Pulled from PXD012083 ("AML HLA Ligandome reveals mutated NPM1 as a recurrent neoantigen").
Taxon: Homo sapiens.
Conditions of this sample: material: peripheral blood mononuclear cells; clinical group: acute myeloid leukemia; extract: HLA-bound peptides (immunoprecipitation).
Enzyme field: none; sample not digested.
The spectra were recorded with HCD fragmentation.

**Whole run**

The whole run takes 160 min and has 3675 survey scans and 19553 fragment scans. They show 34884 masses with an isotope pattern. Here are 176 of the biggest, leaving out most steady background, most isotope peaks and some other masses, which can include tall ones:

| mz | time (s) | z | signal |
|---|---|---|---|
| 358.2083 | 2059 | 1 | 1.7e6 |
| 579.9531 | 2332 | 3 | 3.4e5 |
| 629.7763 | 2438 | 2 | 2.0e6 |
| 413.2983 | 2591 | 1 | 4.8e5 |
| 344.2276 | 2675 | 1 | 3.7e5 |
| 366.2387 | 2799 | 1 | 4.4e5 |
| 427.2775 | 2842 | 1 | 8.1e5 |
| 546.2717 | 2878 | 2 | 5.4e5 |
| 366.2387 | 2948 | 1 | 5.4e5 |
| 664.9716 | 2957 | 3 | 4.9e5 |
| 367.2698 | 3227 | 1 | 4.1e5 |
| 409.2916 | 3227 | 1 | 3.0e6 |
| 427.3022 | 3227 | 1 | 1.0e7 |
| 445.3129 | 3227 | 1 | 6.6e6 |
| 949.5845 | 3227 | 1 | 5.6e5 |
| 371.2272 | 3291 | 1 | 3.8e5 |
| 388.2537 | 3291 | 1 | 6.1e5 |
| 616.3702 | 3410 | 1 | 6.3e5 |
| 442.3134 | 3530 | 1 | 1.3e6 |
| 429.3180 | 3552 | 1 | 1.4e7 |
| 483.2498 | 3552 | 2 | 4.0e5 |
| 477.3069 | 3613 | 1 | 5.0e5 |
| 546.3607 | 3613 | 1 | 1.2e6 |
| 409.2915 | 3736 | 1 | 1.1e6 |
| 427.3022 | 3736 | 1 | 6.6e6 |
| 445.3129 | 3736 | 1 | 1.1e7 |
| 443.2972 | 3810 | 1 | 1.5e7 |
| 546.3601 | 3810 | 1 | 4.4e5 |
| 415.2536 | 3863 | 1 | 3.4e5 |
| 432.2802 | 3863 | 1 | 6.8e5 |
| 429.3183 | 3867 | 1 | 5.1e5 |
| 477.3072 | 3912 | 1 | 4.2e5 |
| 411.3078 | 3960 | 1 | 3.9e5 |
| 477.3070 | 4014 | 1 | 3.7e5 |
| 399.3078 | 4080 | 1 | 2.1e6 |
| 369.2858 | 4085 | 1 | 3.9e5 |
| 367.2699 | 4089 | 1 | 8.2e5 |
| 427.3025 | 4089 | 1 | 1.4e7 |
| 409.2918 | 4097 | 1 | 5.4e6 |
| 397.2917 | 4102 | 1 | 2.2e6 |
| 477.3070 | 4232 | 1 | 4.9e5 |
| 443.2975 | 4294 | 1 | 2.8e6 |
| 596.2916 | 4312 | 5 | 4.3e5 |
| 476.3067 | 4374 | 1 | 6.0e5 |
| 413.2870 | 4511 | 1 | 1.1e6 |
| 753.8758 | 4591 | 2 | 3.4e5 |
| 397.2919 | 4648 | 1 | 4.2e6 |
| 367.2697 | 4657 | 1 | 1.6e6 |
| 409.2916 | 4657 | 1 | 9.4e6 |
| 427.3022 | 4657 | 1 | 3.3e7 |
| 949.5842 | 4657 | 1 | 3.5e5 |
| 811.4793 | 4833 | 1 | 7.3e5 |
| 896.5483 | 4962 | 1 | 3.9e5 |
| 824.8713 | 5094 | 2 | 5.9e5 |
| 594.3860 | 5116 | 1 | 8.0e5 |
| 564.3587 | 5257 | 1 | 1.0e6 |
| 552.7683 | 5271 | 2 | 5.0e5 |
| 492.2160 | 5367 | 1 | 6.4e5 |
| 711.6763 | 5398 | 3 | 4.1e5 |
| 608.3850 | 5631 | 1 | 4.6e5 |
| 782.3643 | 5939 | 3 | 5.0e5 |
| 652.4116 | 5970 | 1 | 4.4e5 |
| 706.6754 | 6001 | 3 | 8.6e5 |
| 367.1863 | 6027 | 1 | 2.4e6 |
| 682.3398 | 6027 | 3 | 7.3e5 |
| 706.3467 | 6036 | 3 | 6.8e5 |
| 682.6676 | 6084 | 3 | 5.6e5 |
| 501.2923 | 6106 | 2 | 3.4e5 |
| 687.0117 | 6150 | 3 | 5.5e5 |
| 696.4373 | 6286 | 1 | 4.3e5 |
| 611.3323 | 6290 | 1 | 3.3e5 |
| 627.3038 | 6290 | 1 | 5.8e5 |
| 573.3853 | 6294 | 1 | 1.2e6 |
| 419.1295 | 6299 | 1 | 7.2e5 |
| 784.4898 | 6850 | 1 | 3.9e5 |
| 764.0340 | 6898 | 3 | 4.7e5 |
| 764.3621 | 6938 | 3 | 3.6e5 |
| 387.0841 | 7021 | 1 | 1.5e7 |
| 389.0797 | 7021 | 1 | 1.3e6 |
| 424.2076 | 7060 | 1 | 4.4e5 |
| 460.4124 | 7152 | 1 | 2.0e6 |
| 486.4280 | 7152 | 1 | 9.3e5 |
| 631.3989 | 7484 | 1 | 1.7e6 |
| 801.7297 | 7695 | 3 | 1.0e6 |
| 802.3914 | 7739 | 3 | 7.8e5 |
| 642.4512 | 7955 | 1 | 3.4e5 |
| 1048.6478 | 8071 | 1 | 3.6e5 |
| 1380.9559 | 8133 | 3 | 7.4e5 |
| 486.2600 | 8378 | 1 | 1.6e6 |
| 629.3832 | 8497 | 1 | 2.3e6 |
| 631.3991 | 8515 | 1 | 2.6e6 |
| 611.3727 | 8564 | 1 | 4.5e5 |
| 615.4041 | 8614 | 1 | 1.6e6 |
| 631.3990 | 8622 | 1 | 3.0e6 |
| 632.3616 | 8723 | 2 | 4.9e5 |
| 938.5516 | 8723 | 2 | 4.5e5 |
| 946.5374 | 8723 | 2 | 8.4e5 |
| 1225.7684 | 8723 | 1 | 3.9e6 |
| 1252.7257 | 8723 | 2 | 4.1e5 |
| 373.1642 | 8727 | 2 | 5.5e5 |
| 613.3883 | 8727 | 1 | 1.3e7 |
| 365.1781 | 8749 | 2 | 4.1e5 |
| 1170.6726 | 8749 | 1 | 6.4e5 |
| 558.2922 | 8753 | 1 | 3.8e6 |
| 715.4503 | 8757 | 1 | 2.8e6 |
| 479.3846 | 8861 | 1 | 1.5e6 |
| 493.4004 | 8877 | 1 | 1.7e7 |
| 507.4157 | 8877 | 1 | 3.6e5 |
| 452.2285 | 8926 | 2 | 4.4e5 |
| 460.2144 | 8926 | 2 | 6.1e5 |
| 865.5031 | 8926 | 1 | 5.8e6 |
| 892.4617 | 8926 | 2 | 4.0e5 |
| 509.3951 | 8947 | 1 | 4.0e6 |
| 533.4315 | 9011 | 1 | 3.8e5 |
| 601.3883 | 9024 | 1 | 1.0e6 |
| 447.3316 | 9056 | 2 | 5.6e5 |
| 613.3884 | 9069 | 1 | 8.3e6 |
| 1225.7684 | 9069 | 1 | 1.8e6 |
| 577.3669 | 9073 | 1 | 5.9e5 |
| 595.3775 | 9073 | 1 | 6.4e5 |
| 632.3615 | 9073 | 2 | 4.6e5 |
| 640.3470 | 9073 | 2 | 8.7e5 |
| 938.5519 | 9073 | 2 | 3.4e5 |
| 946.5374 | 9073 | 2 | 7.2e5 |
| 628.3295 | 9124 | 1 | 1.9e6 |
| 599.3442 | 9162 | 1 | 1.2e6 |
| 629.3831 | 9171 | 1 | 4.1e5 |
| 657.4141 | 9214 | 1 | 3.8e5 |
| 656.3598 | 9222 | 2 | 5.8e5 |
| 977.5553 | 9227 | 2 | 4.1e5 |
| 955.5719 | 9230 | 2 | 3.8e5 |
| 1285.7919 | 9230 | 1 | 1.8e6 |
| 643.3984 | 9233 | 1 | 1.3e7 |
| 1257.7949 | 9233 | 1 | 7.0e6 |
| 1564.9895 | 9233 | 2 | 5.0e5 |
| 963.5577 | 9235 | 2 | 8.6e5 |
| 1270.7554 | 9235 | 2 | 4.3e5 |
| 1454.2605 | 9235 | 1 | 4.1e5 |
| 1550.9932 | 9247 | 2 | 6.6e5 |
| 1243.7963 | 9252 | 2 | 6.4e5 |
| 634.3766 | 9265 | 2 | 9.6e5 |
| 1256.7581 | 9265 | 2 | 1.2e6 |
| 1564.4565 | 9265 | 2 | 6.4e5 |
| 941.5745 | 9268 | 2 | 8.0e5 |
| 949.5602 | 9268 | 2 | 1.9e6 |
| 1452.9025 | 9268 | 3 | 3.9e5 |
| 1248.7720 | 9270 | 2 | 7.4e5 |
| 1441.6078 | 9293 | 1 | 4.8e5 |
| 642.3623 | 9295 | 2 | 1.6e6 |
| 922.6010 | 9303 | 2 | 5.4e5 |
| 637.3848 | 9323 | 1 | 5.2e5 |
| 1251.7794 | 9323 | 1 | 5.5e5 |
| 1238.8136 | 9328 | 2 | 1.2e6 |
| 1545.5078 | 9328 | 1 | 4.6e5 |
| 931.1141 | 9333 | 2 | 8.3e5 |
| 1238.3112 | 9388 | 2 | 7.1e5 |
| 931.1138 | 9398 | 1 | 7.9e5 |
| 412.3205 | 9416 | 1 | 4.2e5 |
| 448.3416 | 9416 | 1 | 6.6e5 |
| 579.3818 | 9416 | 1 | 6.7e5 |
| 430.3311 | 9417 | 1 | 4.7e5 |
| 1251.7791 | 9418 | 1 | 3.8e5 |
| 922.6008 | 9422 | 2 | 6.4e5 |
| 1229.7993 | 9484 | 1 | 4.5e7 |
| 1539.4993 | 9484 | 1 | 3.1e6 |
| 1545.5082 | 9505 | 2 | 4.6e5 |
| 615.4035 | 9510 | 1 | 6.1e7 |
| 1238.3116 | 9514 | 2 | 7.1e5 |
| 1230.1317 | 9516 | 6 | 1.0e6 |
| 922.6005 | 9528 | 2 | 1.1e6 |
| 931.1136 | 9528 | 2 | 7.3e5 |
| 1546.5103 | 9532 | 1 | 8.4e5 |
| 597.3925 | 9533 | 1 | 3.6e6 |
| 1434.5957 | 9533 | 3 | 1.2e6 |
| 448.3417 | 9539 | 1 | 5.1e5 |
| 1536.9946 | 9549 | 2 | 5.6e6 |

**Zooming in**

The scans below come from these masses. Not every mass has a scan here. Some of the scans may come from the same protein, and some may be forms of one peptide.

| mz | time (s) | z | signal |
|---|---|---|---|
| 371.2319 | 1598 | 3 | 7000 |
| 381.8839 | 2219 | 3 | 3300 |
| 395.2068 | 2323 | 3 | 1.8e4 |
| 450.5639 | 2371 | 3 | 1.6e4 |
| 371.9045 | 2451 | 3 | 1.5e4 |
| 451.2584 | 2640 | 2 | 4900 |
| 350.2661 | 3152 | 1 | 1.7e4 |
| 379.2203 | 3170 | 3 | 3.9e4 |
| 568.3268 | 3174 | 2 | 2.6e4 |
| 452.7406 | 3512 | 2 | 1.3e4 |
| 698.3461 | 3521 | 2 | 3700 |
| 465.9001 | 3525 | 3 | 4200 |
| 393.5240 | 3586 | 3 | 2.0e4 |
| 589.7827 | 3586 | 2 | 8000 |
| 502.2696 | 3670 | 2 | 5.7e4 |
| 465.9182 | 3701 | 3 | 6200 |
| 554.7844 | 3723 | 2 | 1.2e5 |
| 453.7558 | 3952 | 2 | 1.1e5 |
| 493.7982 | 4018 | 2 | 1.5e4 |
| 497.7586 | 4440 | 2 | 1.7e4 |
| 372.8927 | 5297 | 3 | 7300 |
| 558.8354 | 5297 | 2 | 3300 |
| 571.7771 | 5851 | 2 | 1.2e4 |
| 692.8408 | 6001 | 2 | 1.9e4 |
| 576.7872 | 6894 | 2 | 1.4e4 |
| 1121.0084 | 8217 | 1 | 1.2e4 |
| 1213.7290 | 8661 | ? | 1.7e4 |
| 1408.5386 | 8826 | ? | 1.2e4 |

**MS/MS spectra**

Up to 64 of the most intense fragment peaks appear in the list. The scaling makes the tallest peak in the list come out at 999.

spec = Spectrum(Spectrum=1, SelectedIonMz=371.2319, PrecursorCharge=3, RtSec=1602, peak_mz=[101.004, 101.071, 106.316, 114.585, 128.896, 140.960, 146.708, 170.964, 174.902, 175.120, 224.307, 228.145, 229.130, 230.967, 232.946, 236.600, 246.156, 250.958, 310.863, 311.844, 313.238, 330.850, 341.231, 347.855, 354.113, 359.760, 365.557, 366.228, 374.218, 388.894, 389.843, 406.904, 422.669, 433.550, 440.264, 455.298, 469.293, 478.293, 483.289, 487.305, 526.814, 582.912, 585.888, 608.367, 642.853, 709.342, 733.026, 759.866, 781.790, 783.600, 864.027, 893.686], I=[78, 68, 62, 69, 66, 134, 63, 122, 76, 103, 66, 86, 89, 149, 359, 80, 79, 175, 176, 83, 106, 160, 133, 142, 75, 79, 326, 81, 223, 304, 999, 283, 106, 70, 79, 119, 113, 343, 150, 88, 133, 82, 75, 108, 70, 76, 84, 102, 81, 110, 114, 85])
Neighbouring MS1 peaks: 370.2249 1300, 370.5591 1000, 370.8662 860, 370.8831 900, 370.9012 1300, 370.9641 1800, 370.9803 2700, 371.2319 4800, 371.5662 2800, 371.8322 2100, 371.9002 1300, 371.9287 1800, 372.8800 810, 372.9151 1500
Fragment annotation: 101.071 [imm Q], 175.120 [y1], 228.145 [b2], 229.130 [y2-NH3], 246.156 [y2], 313.238 [a3], 341.231 [b3], 365.557 [prec-NH3+++], 374.218 [y3], 469.293 [b4], 478.293 [y8++], 487.305 [y4], 608.367 [b5-NH3]
Putative peptide: RALQRLQAR (prob. 99%)
Protein: Sorting nexin-20 (SNX20, Q7Z614)

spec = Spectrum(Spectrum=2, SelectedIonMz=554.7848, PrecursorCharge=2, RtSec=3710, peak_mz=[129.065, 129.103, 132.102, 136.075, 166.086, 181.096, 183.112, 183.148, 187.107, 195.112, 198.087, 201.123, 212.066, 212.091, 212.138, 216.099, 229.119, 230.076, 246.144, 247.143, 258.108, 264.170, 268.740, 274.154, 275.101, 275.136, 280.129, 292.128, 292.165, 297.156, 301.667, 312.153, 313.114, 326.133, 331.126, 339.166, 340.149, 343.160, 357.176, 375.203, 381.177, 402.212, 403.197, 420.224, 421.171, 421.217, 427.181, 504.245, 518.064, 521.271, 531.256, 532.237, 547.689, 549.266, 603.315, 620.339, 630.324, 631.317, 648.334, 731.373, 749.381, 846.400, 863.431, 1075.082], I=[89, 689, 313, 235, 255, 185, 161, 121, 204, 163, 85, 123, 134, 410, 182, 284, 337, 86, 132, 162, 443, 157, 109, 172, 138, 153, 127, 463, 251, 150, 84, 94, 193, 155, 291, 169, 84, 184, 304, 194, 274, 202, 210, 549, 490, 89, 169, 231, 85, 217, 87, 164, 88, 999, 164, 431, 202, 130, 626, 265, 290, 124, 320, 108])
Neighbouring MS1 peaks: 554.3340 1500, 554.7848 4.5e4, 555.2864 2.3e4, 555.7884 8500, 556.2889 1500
Fragment annotation: 132.102 [y1], 136.075 [imm Y], 183.112 [internal-VT-H2O], 198.087 [internal-TN-H2O], 201.123 [internal-VT], 216.099 [internal-TN], 229.119 [y2-NH3], 246.144 [y2], 258.108 [internal-QE], 264.170 [a2], 274.154 [b2-H2O], 275.136 [b4++], 292.128 [internal-YQ], 292.165 [b2], 339.166 [internal-QEV-H2O], 343.160 [y3-NH3], 357.176 [internal-QEV], 402.212 [b3-H2O], 403.197 [b3-NH3], 420.224 [b3], 421.171 [internal-YQE], 521.271 [a4], 531.256 [b4-H2O], 532.237 [b4-NH3], 549.266 [b4], 620.339 [a5], 630.324 [b5-H2O], 648.334 [b5], 731.373 [b6-H2O], 749.381 [b6], 846.400 [b7-NH3], 863.431 [b7]
Putative peptide: KYQEVTNNL (prob. 99%)
Protein: Caprin-1 (CAPRIN1, Q14444)

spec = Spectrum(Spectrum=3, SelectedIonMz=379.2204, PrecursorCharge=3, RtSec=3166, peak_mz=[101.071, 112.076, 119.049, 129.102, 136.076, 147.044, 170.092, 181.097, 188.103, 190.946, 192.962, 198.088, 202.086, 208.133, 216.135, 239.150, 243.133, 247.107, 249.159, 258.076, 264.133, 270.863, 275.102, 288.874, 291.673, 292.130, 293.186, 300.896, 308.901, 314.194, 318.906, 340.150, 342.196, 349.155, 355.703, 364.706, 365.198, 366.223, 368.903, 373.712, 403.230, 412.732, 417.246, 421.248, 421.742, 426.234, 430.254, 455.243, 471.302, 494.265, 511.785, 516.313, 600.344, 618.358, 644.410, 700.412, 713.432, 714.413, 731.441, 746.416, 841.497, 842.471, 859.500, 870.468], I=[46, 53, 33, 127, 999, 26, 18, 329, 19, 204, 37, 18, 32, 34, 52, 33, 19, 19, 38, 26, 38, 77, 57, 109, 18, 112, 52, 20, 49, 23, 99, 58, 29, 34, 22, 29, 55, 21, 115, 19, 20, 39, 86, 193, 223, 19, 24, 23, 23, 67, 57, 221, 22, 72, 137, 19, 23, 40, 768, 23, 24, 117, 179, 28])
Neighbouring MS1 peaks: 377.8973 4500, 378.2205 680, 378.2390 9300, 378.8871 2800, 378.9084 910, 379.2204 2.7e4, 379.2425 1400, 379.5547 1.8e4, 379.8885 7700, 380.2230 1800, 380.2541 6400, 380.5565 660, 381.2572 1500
Fragment annotation: 101.071 [imm Q], 136.076 [imm Y], 216.135 [internal-SK], 243.133 [y2-H2O], 249.159 [a2], 264.133 [internal-YQ-CO], 292.130 [internal-YQ], 314.194 [y5-NH3++], 366.223 [y6++], 417.246 [y3], 421.248 [y7-H2O++], 421.742 [y7-NH3++], 430.254 [y7++], 471.302 [internal-SKVR], 494.265 [b8-NH3++], 511.785 [y8++], 516.313 [y4], 644.410 [y5], 713.432 [y6-H2O], 714.413 [y6-NH3], 731.441 [y6], 842.471 [y7-NH3], 859.500 [y7]
Putative peptide: IYQSKVREL (prob. 99%)
Protein: DNA replication licensing factor MCM3 (MCM3, P25205)

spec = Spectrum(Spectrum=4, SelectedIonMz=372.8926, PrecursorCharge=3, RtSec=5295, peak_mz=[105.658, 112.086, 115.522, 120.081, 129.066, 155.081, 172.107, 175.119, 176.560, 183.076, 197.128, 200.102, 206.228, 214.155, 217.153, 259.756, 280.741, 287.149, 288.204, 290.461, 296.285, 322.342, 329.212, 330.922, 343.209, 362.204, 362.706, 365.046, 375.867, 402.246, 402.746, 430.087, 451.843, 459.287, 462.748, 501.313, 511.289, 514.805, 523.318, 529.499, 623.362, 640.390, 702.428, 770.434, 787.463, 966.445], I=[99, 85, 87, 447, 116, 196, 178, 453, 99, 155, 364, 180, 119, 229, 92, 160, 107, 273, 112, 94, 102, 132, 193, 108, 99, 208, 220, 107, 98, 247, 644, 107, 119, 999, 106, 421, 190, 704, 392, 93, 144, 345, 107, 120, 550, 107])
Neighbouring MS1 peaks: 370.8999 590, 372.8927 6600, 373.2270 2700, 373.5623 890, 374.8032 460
Fragment annotation: 112.086 [imm R-NH3], 120.081 [imm F], 172.107 [a2], 175.119 [y1], 183.076 [b2-NH3], 200.102 [b2], 288.204 [y2], 329.212 [y5++], 402.246 [y3], 402.746 [y6++], 459.287 [y7++], 501.313 [y4], 514.805 [y8-NH3++], 523.318 [y8++], 640.390 [y5-NH3], 787.463 [y6-NH3]
Putative peptide: AQIFRVNLR (prob. 99%)
Protein: HLA class I histocompatibility antigen, alpha chain E (HLA-E, P13747)

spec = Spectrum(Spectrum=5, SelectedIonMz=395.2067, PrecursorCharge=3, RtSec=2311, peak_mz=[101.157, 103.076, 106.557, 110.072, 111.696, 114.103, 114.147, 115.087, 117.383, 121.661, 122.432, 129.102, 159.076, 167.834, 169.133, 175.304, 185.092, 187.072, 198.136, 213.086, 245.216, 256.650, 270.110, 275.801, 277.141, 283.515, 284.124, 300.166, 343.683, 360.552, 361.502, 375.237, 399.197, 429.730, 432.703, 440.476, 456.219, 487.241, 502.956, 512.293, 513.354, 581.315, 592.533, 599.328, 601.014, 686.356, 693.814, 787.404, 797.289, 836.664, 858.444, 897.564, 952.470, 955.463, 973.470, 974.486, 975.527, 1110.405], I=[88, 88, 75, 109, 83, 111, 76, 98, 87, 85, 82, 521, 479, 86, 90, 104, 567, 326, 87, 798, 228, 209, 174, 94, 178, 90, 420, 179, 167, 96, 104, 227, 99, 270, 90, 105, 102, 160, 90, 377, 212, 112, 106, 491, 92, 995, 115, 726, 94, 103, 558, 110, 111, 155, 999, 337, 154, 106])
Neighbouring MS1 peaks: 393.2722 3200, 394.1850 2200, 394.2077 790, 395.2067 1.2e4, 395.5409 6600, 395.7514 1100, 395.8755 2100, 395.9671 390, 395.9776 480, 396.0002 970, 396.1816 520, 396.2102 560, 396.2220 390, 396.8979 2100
Fragment annotation: 110.072 [imm H], 159.076 [internal-DA-CO], 185.092 [internal-PD-CO], 187.072 [internal-DA], 213.086 [internal-PD], 256.650 [y4++], 284.124 [internal-PDA], 300.166 [y5++], 343.683 [y6++], 375.237 [y3], 429.730 [y8++], 487.241 [y9++], 512.293 [y4], 581.315 [y5-H2O], 599.328 [y5], 686.356 [y6], 787.404 [y7], 858.444 [y8], 955.463 [y9-H2O], 973.470 [y9]
Putative peptide: LPDATSSHRTV (prob. 99%)
Protein: Host cell factor 1 (HCFC1, P51610)

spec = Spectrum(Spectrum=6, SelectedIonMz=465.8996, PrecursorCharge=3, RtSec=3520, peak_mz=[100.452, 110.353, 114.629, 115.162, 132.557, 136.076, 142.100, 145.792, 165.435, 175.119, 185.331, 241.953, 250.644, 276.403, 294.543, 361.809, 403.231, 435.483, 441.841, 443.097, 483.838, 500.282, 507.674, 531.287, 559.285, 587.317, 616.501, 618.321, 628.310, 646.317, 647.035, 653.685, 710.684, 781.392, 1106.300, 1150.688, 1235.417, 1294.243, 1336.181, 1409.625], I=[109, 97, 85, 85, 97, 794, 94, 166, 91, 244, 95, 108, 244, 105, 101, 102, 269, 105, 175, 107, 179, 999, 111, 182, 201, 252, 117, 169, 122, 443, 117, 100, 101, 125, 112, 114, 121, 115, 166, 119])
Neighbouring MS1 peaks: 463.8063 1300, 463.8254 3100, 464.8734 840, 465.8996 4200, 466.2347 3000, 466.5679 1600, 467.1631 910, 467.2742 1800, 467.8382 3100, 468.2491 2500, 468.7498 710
Fragment annotation: 136.076 [imm Y], 175.119 [y1], 250.644 [y4++], 403.231 [y3], 500.282 [y4], 531.287 [a5], 559.285 [b5], 587.317 [y5], 618.321 [a6], 628.310 [b6-H2O], 646.317 [b6]
Putative peptide: DSRSLSYSPVER (prob. 99%)
Protein: Serine/arginine repetitive matrix protein 2 (SRRM2, Q9UQ35)

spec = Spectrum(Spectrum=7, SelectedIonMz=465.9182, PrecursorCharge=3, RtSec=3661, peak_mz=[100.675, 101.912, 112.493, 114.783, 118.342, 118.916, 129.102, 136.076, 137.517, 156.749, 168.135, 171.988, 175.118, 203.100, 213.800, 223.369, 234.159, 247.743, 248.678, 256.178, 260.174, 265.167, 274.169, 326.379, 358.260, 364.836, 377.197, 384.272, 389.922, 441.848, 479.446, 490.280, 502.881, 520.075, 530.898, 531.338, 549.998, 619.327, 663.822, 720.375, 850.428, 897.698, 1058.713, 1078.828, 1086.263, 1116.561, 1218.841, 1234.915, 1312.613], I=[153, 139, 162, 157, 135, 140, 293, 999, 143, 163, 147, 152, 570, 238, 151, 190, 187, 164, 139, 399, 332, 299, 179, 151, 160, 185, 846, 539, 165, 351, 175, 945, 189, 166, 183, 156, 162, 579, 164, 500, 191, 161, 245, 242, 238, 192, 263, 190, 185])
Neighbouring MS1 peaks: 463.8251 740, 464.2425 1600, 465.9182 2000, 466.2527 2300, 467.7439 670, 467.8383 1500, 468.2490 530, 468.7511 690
Fragment annotation: 136.076 [imm Y], 175.118 [y1], 256.178 [b2], 265.167 [b4-H2O++], 274.169 [b4++], 377.197 [y3], 384.272 [b3], 490.280 [y4], 619.327 [y5], 720.375 [y6]
Putative peptide: RVKYETELAMR (prob. 99%)
Protein: Keratin, type I cytoskeletal 18 (KRT18, P05783) (or a close relative)

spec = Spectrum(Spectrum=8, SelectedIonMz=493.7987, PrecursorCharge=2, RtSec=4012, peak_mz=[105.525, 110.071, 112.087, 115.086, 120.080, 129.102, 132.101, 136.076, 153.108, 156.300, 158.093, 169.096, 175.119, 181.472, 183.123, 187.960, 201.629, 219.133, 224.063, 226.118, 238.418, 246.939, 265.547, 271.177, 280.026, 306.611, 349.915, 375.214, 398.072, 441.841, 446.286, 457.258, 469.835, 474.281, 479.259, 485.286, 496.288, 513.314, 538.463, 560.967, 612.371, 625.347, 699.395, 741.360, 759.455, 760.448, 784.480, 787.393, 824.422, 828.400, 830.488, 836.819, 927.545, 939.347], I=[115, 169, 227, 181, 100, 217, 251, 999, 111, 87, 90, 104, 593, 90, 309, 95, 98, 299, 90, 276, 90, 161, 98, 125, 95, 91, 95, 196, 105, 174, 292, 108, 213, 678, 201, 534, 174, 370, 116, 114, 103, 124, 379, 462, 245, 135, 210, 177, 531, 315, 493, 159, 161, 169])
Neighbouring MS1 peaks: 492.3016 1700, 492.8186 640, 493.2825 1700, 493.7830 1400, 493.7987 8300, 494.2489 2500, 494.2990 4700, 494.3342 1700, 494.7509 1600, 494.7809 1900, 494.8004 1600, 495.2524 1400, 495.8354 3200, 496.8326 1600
Fragment annotation: 112.087 [imm R-NH3], 120.080 [imm F], 158.093 [y1-NH3], 175.119 [y1], 271.177 [y2-NH3], 375.214 [b3], 446.286 [a4], 457.258 [b4-NH3], 474.281 [b4], 485.286 [prec-NH3++], 496.288 [y4-NH3], 513.314 [y4], 699.395 [b6], 759.455 [y6], 830.488 [y7]
Putative peptide: RAFVPQLR (prob. 98%)
Protein: SWI/SNF-related matrix-associated actin-dependent regulator of chromatin subfamily A member 4 (SMARCA4, P51532)

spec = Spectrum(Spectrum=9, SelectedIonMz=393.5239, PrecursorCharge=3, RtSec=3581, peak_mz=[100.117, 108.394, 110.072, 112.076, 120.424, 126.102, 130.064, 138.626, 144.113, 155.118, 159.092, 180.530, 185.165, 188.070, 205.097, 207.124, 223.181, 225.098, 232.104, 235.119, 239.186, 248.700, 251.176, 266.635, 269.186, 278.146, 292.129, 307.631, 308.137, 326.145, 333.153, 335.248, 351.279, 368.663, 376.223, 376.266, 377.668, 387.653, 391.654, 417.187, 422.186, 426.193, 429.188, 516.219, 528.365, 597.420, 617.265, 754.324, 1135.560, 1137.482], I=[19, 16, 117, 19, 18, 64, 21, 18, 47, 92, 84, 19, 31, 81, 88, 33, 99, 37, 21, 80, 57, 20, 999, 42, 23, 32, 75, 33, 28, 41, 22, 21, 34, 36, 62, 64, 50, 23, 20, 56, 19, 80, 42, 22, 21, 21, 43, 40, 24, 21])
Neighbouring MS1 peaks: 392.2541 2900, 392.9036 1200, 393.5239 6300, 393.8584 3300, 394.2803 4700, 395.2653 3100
Fragment annotation: 110.072 [imm H], 159.092 [imm W], 185.165 [a2], 205.097 [y1], 292.129 [y2], 308.137 [internal-HTS-H2O], 326.145 [internal-HTS], 368.663 [y6-H2O++], 377.668 [y6++], 417.187 [y7-H2O++], 426.193 [y7++], 429.188 [y3], 516.219 [y4], 617.265 [y5], 754.324 [y6]
Putative peptide: VLDPHTSHSW (prob. 99%)
Protein: Lysine-specific demethylase 3B (KDM3B, Q7LBC6)

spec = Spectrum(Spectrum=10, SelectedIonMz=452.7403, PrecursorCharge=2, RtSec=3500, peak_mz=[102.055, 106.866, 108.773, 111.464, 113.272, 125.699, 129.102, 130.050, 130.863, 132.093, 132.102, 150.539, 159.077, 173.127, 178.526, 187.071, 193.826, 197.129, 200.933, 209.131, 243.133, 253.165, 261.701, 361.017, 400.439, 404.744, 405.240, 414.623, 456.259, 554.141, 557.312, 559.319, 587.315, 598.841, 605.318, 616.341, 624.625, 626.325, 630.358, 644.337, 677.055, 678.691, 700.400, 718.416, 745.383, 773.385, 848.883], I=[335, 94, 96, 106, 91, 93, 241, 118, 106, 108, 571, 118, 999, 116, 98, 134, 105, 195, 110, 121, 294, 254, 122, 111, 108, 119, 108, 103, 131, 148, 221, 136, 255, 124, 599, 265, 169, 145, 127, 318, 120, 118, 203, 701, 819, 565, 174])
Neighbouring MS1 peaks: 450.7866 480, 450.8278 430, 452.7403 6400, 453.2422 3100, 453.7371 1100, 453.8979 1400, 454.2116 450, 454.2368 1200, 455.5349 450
Fragment annotation: 102.055 [imm E], 132.102 [y1], 159.077 [a2], 187.071 [b2], 243.133 [y2-H2O], 456.259 [b4], 557.312 [b5], 587.315 [y5-H2O], 605.318 [y5], 616.341 [a6], 626.325 [b6-H2O], 644.337 [b6], 700.400 [y6-H2O], 718.416 [y6], 745.383 [a7], 773.385 [b7]
Putative peptide: DAIRTSEI (prob. 95%)
Protein: Protein C1orf43 (C1orf43, Q9BWL3)

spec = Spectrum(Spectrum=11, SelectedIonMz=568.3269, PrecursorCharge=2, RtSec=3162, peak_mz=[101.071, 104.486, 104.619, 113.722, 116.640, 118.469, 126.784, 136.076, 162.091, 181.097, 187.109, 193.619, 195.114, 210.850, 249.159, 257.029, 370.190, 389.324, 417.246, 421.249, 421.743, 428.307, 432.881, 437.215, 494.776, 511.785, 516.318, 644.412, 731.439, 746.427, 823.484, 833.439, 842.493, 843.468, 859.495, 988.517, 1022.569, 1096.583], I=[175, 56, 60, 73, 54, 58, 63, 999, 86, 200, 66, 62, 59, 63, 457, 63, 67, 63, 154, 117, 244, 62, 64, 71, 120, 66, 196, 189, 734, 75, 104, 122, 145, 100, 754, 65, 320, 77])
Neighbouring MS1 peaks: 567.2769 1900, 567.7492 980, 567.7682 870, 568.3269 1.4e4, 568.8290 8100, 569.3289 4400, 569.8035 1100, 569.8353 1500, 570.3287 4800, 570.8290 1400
The same neutral mass as scan 3, at another charge and at about the same time. Recurring here: scan 3's y3, y4, y5, y6, y7 and y8++.
Fragment annotation: 101.071 [imm Q], 136.076 [imm Y], 249.159 [a2], 417.246 [y3], 421.249 [y7-H2O++], 421.743 [y7-NH3++], 511.785 [y8++], 516.318 [y4], 644.412 [y5], 731.439 [y6], 859.495 [y7], 1022.569 [y8]
Putative peptide: IYQSKVREL (prob. 99%)
Protein: DNA replication licensing factor MCM3 (MCM3, P25205)

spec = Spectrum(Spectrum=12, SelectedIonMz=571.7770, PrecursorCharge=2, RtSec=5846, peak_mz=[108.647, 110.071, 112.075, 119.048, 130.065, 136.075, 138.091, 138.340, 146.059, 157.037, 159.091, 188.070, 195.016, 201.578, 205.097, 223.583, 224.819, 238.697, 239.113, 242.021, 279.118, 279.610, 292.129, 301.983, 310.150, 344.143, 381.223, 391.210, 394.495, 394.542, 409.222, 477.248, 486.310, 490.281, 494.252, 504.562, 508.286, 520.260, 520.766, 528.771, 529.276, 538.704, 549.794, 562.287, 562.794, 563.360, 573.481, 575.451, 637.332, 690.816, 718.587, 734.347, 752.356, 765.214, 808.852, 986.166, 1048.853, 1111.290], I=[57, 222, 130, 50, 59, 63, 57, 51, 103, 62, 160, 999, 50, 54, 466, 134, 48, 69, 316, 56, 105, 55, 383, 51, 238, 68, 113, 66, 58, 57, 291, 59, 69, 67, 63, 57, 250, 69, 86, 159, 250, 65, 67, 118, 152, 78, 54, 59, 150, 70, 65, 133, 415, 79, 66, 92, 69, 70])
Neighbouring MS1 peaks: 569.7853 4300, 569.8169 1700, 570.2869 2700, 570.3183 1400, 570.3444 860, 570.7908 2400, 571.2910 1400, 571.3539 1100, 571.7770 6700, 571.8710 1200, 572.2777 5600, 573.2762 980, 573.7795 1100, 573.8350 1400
Fragment annotation: 110.071 [imm H], 159.091 [imm W], 205.097 [y1], 239.113 [b2], 292.129 [y2], 310.150 [b3], 344.143 [internal-VED], 381.223 [a4], 391.210 [b4-H2O], 409.222 [b4], 490.281 [b5-H2O], 508.286 [b5], 637.332 [b6], 734.347 [y6], 752.356 [b7]
Putative peptide: HTAVVEDVSW (prob. 99%)
Protein: Histone-binding protein RBBP4 (RBBP4, Q09028)

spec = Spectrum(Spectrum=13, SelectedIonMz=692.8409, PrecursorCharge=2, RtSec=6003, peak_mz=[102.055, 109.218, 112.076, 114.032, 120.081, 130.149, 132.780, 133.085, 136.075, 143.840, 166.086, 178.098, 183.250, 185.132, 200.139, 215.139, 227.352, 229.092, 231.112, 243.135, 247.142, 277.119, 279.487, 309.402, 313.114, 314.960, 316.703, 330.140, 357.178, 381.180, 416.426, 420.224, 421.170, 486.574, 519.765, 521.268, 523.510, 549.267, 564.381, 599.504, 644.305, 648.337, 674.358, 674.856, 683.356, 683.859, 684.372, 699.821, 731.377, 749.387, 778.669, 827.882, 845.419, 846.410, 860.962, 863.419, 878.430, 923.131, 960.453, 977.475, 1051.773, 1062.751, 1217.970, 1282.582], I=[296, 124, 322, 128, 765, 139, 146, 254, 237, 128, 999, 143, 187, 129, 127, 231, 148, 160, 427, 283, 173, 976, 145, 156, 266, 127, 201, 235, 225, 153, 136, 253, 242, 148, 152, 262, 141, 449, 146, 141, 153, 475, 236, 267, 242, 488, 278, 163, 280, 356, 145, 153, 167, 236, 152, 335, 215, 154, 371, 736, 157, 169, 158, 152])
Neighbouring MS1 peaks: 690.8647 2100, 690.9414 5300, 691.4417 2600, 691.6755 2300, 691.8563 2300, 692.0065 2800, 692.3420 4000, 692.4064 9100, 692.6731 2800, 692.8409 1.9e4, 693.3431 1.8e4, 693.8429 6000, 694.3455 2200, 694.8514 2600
Relative to scan 2, this peptide measures about 276.11 Da heavier. Recurring here: scan 2's b3, b4, b5, b6 and b7.
Fragment annotation: 102.055 [imm E], 120.081 [imm F], 136.075 [imm Y], 166.086 [y1], 215.139 [internal-LE-CO], 229.092 [internal-NN], 243.135 [internal-LE], 277.119 [y2-H2O], 330.140 [internal-TNN], 357.178 [internal-QEV], 420.224 [b3], 421.170 [internal-YQE], 521.268 [a4], 549.267 [b4], 648.337 [b5], 731.377 [b6-H2O], 749.387 [b6], 845.419 [b7-H2O], 846.410 [b7-NH3], 863.419 [b7], 960.453 [b8-NH3], 977.475 [b8]
Putative peptide: KYQEVTNNLEF (prob. 99%)
Protein: Caprin-1 (CAPRIN1, Q14444)

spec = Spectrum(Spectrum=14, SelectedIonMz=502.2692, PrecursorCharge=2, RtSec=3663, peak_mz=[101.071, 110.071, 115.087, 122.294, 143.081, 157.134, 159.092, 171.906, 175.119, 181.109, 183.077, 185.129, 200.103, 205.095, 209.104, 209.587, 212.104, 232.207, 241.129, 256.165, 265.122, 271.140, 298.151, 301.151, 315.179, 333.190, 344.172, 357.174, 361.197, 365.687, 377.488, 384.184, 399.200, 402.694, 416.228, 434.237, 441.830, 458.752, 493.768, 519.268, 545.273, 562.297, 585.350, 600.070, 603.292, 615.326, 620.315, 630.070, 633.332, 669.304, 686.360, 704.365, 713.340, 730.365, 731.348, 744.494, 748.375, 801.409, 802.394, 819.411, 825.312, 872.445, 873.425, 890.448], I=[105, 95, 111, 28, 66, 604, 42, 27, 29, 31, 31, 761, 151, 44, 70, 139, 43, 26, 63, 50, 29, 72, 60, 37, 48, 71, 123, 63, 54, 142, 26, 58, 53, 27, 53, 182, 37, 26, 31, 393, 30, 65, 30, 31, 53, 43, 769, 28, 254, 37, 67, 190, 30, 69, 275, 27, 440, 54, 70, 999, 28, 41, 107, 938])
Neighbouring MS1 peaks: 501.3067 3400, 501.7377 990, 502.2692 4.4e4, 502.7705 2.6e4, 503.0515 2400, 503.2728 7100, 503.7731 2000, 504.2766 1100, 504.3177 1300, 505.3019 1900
Fragment annotation: 101.071 [imm Q], 115.087 [internal-AA-CO], 143.081 [internal-AA], 157.134 [a2], 159.092 [imm W], 185.129 [b2], 200.103 [internal-AQ], 205.095 [y1], 256.165 [b3], 271.140 [internal-AAQ], 301.151 [internal-AQT], 315.179 [internal-GTR], 344.172 [y2-NH3], 361.197 [y2], 365.687 [y6-H2O++], 416.228 [internal-TGTR], 519.268 [y4], 603.292 [y5-NH3], 620.315 [y5], 730.365 [y6-H2O], 731.348 [y6-NH3], 748.375 [y6], 819.411 [y7], 872.445 [y8-H2O], 873.425 [y8-NH3], 890.448 [y8]
Putative peptide: IAAQTGTRW (prob. 99%)
Protein: Ubiquitin-like protein 5 (UBL5, Q9BZL1)

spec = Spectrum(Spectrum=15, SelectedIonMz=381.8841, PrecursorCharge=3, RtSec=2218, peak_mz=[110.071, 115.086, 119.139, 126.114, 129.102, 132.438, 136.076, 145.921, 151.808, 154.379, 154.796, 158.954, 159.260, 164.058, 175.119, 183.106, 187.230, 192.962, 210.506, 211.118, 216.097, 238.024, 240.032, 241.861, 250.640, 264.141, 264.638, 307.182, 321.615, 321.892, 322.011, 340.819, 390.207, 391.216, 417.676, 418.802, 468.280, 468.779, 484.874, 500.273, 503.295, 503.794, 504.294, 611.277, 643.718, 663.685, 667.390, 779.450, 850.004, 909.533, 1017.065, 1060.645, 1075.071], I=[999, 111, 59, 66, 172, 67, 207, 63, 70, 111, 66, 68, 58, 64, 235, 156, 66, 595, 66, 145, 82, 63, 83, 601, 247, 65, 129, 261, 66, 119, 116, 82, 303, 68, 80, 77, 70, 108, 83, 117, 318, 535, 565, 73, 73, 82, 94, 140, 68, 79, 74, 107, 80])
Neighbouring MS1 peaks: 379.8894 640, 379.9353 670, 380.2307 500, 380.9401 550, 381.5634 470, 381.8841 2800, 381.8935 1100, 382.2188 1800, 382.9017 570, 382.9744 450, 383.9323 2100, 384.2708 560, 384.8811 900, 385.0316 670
Fragment annotation: 110.071 [imm H], 136.076 [imm Y], 175.119 [y1], 183.106 [b3++], 264.638 [b4++], 390.207 [y3], 468.280 [y7++], 503.295 [y4], 503.794 [y8++], 504.294 [internal-ARYI], 779.450 [y6]
Putative peptide: HARYILTNR (prob. 99%)
Protein: Casein kinase II subunit beta (CSNK2B, P67870)

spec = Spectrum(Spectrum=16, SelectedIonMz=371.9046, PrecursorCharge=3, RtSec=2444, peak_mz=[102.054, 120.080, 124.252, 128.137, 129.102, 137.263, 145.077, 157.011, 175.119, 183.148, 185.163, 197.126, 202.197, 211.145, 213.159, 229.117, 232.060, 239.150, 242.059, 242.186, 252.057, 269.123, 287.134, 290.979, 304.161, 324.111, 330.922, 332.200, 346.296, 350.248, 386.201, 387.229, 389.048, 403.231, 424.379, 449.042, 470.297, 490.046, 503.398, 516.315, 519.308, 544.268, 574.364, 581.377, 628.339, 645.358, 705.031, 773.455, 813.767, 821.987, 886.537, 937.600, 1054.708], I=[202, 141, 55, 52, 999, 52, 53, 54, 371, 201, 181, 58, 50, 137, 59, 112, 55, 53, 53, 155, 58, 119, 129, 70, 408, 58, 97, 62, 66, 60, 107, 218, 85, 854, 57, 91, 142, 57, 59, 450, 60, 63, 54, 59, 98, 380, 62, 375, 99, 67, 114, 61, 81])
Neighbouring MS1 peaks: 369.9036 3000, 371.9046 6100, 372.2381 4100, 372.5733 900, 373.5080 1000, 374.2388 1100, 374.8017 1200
Fragment annotation: 102.054 [imm E], 175.119 [y1], 185.163 [internal-VL-CO], 211.145 [b2-NH3], 213.159 [internal-VL], 229.117 [internal-VE], 242.186 [internal-LK], 287.134 [y2-NH3], 304.161 [y2], 386.201 [y3-NH3], 387.229 [y6++], 403.231 [y3], 470.297 [b8++], 516.315 [y4], 628.339 [y5-NH3], 645.358 [y5], 773.455 [y6], 886.537 [y7]
Putative peptide: KVLKEIVER (prob. 99%)
Protein: Caprin-1 (CAPRIN1, Q14444)

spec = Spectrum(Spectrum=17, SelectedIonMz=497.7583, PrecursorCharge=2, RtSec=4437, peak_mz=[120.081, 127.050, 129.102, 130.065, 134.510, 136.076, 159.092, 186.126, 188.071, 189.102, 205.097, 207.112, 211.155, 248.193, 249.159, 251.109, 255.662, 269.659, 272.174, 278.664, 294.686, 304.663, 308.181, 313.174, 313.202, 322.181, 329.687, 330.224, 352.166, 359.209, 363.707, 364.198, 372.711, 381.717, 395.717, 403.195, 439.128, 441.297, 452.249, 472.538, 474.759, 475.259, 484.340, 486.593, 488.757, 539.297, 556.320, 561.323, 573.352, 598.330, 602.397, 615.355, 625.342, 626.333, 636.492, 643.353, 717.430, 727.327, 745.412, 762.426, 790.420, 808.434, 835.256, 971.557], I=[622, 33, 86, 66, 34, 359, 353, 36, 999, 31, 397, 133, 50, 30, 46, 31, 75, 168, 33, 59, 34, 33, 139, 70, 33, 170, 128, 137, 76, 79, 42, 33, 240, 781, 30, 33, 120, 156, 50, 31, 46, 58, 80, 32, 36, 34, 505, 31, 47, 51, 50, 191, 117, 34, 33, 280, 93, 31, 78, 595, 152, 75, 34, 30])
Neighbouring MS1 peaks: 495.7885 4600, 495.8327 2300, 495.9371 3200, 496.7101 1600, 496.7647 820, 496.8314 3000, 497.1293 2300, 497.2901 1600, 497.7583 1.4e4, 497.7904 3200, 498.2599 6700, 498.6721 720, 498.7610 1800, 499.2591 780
Fragment annotation: 120.081 [imm F], 159.092 [imm W], 205.097 [y1], 269.659 [b5-H2O++], 278.664 [b5++], 313.174 [b6-H2O++], 313.202 [b3], 322.181 [b6++], 352.166 [y2], 395.717 [b7++], 441.297 [b4], 488.757 [prec-H2O++], 539.297 [b5-NH3], 556.320 [b5], 615.355 [a6], 625.342 [b6-H2O], 626.333 [b6-NH3], 643.353 [b6], 762.426 [a7], 790.420 [b7]
Putative peptide: RVGKDSFW (prob. 99%)
Protein: Drebrin-like protein (DBNL, Q9UJU6)

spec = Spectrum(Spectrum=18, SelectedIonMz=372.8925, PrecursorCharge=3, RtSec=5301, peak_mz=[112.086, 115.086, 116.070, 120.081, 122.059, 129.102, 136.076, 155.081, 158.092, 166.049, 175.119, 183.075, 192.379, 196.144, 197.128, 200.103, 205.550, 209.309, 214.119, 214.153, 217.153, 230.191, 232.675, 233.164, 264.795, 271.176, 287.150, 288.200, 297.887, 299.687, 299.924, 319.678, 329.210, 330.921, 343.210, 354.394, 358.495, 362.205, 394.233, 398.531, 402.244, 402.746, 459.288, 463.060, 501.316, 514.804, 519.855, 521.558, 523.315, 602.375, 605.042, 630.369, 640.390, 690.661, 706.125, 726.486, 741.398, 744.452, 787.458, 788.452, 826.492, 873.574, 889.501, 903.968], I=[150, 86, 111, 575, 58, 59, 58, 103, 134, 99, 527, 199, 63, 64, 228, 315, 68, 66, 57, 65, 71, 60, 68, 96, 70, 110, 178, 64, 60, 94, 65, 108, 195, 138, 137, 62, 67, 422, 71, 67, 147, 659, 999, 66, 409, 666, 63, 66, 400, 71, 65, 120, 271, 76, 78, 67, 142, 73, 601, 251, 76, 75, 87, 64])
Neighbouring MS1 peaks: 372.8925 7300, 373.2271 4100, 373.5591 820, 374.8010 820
The same precursor as scan 4 and at about the same time. Recurring here: that scan's y1, y2, y3, y4, y5++, y6++, y7++ and y8++.
Fragment annotation: 112.086 [imm R-NH3], 120.081 [imm F], 158.092 [y1-NH3], 175.119 [y1], 183.075 [b2-NH3], 200.103 [b2], 214.119 [internal-VN], 271.176 [y2-NH3], 288.200 [y2], 329.210 [y5++], 394.233 [y6-NH3++], 402.244 [y3], 402.746 [y6++], 459.288 [y7++], 501.316 [y4], 514.804 [y8-NH3++], 523.315 [y8++], 640.390 [y5-NH3], 787.458 [y6-NH3]
Putative peptide: AQIFRVNLR (prob. 99%)
Protein: HLA class I histocompatibility antigen, alpha chain E (HLA-E, P13747)

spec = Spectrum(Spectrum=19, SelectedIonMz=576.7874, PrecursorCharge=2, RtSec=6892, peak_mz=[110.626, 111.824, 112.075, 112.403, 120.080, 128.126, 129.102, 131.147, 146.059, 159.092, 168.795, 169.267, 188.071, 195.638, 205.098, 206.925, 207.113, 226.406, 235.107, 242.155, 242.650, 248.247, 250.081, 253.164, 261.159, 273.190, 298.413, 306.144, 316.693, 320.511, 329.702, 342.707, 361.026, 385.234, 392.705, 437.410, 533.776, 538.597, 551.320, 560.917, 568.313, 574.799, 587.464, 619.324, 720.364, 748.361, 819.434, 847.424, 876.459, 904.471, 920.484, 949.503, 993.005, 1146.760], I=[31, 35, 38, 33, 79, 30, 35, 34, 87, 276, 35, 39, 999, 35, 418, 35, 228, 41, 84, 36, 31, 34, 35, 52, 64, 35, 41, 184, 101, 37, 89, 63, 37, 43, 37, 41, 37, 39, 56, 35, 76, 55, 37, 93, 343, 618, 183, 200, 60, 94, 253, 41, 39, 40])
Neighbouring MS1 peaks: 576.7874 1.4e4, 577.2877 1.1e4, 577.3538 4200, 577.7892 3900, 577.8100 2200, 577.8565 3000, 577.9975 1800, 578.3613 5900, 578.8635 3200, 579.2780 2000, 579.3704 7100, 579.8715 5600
Fragment annotation: 120.080 [imm F], 159.092 [imm W], 205.098 [y1], 207.113 [a2], 235.107 [b2], 306.144 [y2], 619.324 [b5], 720.364 [a6], 748.361 [b6], 819.434 [a7], 847.424 [b7]
Putative peptide: SFIRDEVTW (prob. 99%)
Protein: Nck-associated protein 1-like (NCKAP1L, P55160)

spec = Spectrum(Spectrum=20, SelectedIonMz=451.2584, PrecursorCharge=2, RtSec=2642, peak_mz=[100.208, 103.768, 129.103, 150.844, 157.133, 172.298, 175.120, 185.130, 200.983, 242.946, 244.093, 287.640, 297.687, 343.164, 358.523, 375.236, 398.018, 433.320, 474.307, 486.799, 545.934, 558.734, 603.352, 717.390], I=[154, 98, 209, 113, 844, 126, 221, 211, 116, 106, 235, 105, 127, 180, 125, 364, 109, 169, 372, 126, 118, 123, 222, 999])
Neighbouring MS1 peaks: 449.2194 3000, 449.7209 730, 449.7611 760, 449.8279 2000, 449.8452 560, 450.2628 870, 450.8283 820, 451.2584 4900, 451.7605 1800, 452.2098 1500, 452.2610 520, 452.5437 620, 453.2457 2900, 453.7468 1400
Fragment annotation: 157.133 [a2], 175.120 [y1], 185.130 [b2], 244.093 [internal-NE], 343.164 [internal-NEV], 375.236 [y3], 474.307 [y4], 603.352 [y5], 717.390 [y6]
Putative peptide: AINEVVTR (prob. 99%)
Protein: Large ribosomal subunit protein eL31 (RPL31, P62899)

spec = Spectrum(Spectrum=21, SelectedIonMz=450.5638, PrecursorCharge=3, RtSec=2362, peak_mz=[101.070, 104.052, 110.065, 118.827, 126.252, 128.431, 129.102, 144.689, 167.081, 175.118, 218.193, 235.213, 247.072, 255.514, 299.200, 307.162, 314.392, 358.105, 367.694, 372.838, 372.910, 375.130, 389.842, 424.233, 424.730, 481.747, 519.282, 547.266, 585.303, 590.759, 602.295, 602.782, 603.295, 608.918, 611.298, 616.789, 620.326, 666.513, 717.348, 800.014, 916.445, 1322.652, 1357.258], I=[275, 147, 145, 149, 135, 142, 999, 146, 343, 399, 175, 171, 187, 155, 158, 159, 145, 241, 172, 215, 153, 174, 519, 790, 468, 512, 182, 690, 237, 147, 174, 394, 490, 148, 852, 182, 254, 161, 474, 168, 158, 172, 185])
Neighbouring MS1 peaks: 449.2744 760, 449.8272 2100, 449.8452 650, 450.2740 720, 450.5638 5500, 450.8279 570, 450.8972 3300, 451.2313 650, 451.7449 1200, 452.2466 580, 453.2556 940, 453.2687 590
Fragment annotation: 101.070 [imm Q], 104.052 [imm M], 175.118 [y1], 367.694 [y6++], 424.233 [y7++], 481.747 [y8++], 519.282 [y4], 547.266 [y9++], 602.295 [y10-H2O++], 602.782 [y10-NH3++], 611.298 [y10++], 620.326 [y5], 717.348 [y6-NH3]
Putative peptide: KQMDLNTGRMR (prob. 99%)
Protein: Ribosome biogenesis protein BMS1 homolog (BMS1, Q14692)

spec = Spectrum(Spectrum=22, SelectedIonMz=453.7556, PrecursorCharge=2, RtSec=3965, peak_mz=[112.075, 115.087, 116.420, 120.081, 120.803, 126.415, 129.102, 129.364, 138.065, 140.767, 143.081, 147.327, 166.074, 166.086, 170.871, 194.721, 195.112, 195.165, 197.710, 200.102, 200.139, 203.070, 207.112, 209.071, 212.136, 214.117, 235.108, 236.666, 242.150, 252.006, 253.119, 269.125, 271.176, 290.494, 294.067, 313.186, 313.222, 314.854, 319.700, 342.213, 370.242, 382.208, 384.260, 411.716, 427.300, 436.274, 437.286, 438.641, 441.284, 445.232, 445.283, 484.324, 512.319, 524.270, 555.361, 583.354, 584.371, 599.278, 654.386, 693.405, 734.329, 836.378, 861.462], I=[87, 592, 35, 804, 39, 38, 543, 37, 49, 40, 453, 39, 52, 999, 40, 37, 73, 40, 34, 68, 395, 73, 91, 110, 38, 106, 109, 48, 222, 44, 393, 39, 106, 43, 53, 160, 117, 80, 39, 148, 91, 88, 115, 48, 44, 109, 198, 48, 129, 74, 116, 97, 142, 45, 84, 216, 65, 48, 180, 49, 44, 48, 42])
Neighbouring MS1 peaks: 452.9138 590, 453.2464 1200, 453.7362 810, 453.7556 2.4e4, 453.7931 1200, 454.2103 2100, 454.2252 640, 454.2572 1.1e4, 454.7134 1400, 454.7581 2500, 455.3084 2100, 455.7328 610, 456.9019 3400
Fragment annotation: 115.087 [a2], 120.081 [imm F], 143.081 [b2], 166.086 [y1], 200.102 [internal-QA], 200.139 [internal-AK], 214.117 [b3], 235.108 [y2-H2O], 242.150 [internal-IQ], 253.119 [y2], 271.176 [internal-AAK], 313.186 [internal-IQA], 313.222 [internal-AKI], 342.213 [b4], 370.242 [internal-KIQ], 384.260 [internal-AAKI], 437.286 [b5-H2O], 441.284 [internal-AKIQ], 555.361 [a6], 583.354 [b6], 654.386 [b7]
Putative peptide: AAAKIQASF (prob. 99%)
Protein: Neurogranin (NRGN, Q92686)

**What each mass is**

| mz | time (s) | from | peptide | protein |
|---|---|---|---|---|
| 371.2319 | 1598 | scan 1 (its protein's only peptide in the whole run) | RALQRLQAR | SNX20 (rests on one peptide) |
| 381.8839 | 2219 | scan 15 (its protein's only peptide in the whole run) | HARYILTNR | CSNK2B (rests on one peptide) |
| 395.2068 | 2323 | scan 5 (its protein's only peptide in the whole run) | LPDATSSHRTV | HCFC1 (rests on one peptide) |
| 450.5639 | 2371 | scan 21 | KQMDLNTGRMR | BMS1 |
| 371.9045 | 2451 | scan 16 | KVLKEIVER | CAPRIN1 |
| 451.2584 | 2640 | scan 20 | AINEVVTR | RPL31 |
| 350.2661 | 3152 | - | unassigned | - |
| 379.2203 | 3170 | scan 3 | IYQSKVREL | MCM3 |
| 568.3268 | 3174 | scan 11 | IYQSKVREL | MCM3 |
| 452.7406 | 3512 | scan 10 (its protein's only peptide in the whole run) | DAIRTSEI | C1orf43 (rests on one peptide) |
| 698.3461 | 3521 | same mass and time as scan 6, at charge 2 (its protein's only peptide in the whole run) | DSRSLSYSPVER | SRRM2 (rests on one peptide) |
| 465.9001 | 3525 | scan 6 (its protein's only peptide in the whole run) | DSRSLSYSPVER | SRRM2 (rests on one peptide) |
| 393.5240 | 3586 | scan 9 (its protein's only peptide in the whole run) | VLDPHTSHSW | KDM3B (rests on one peptide) |
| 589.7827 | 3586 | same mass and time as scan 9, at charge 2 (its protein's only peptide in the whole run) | VLDPHTSHSW | KDM3B (rests on one peptide) |
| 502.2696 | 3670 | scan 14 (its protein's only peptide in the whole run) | IAAQTGTRW | UBL5 (rests on one peptide) |
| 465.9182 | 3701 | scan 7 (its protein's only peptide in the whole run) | RVKYETELAMR | KRT18 (or a close relative) (rests on one peptide) |
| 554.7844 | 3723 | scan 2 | KYQEVTNNL | CAPRIN1 |
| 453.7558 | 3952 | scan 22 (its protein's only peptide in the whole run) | AAAKIQASF | NRGN (rests on one peptide) |
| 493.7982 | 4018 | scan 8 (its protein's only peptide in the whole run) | RAFVPQLR | SMARCA4 (rests on one peptide) |
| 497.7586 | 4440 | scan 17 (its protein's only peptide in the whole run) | RVGKDSFW | DBNL (rests on one peptide) |
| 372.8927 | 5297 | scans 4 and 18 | AQIFRVNLR | HLA-E |
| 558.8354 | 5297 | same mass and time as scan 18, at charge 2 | AQIFRVNLR | HLA-E |
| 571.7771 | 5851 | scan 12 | HTAVVEDVSW | RBBP4 |
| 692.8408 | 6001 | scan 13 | KYQEVTNNLEF | CAPRIN1 |
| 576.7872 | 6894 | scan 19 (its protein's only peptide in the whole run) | SFIRDEVTW | NCKAP1L (rests on one peptide) |
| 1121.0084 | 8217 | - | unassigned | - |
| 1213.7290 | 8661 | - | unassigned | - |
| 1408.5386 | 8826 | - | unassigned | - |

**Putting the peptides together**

- Scans 2, 13 and 16: 3 peptides of Caprin-1 (CAPRIN1, Q14444). These scans cover residues 98-108 and 231-239 of its 709 residues.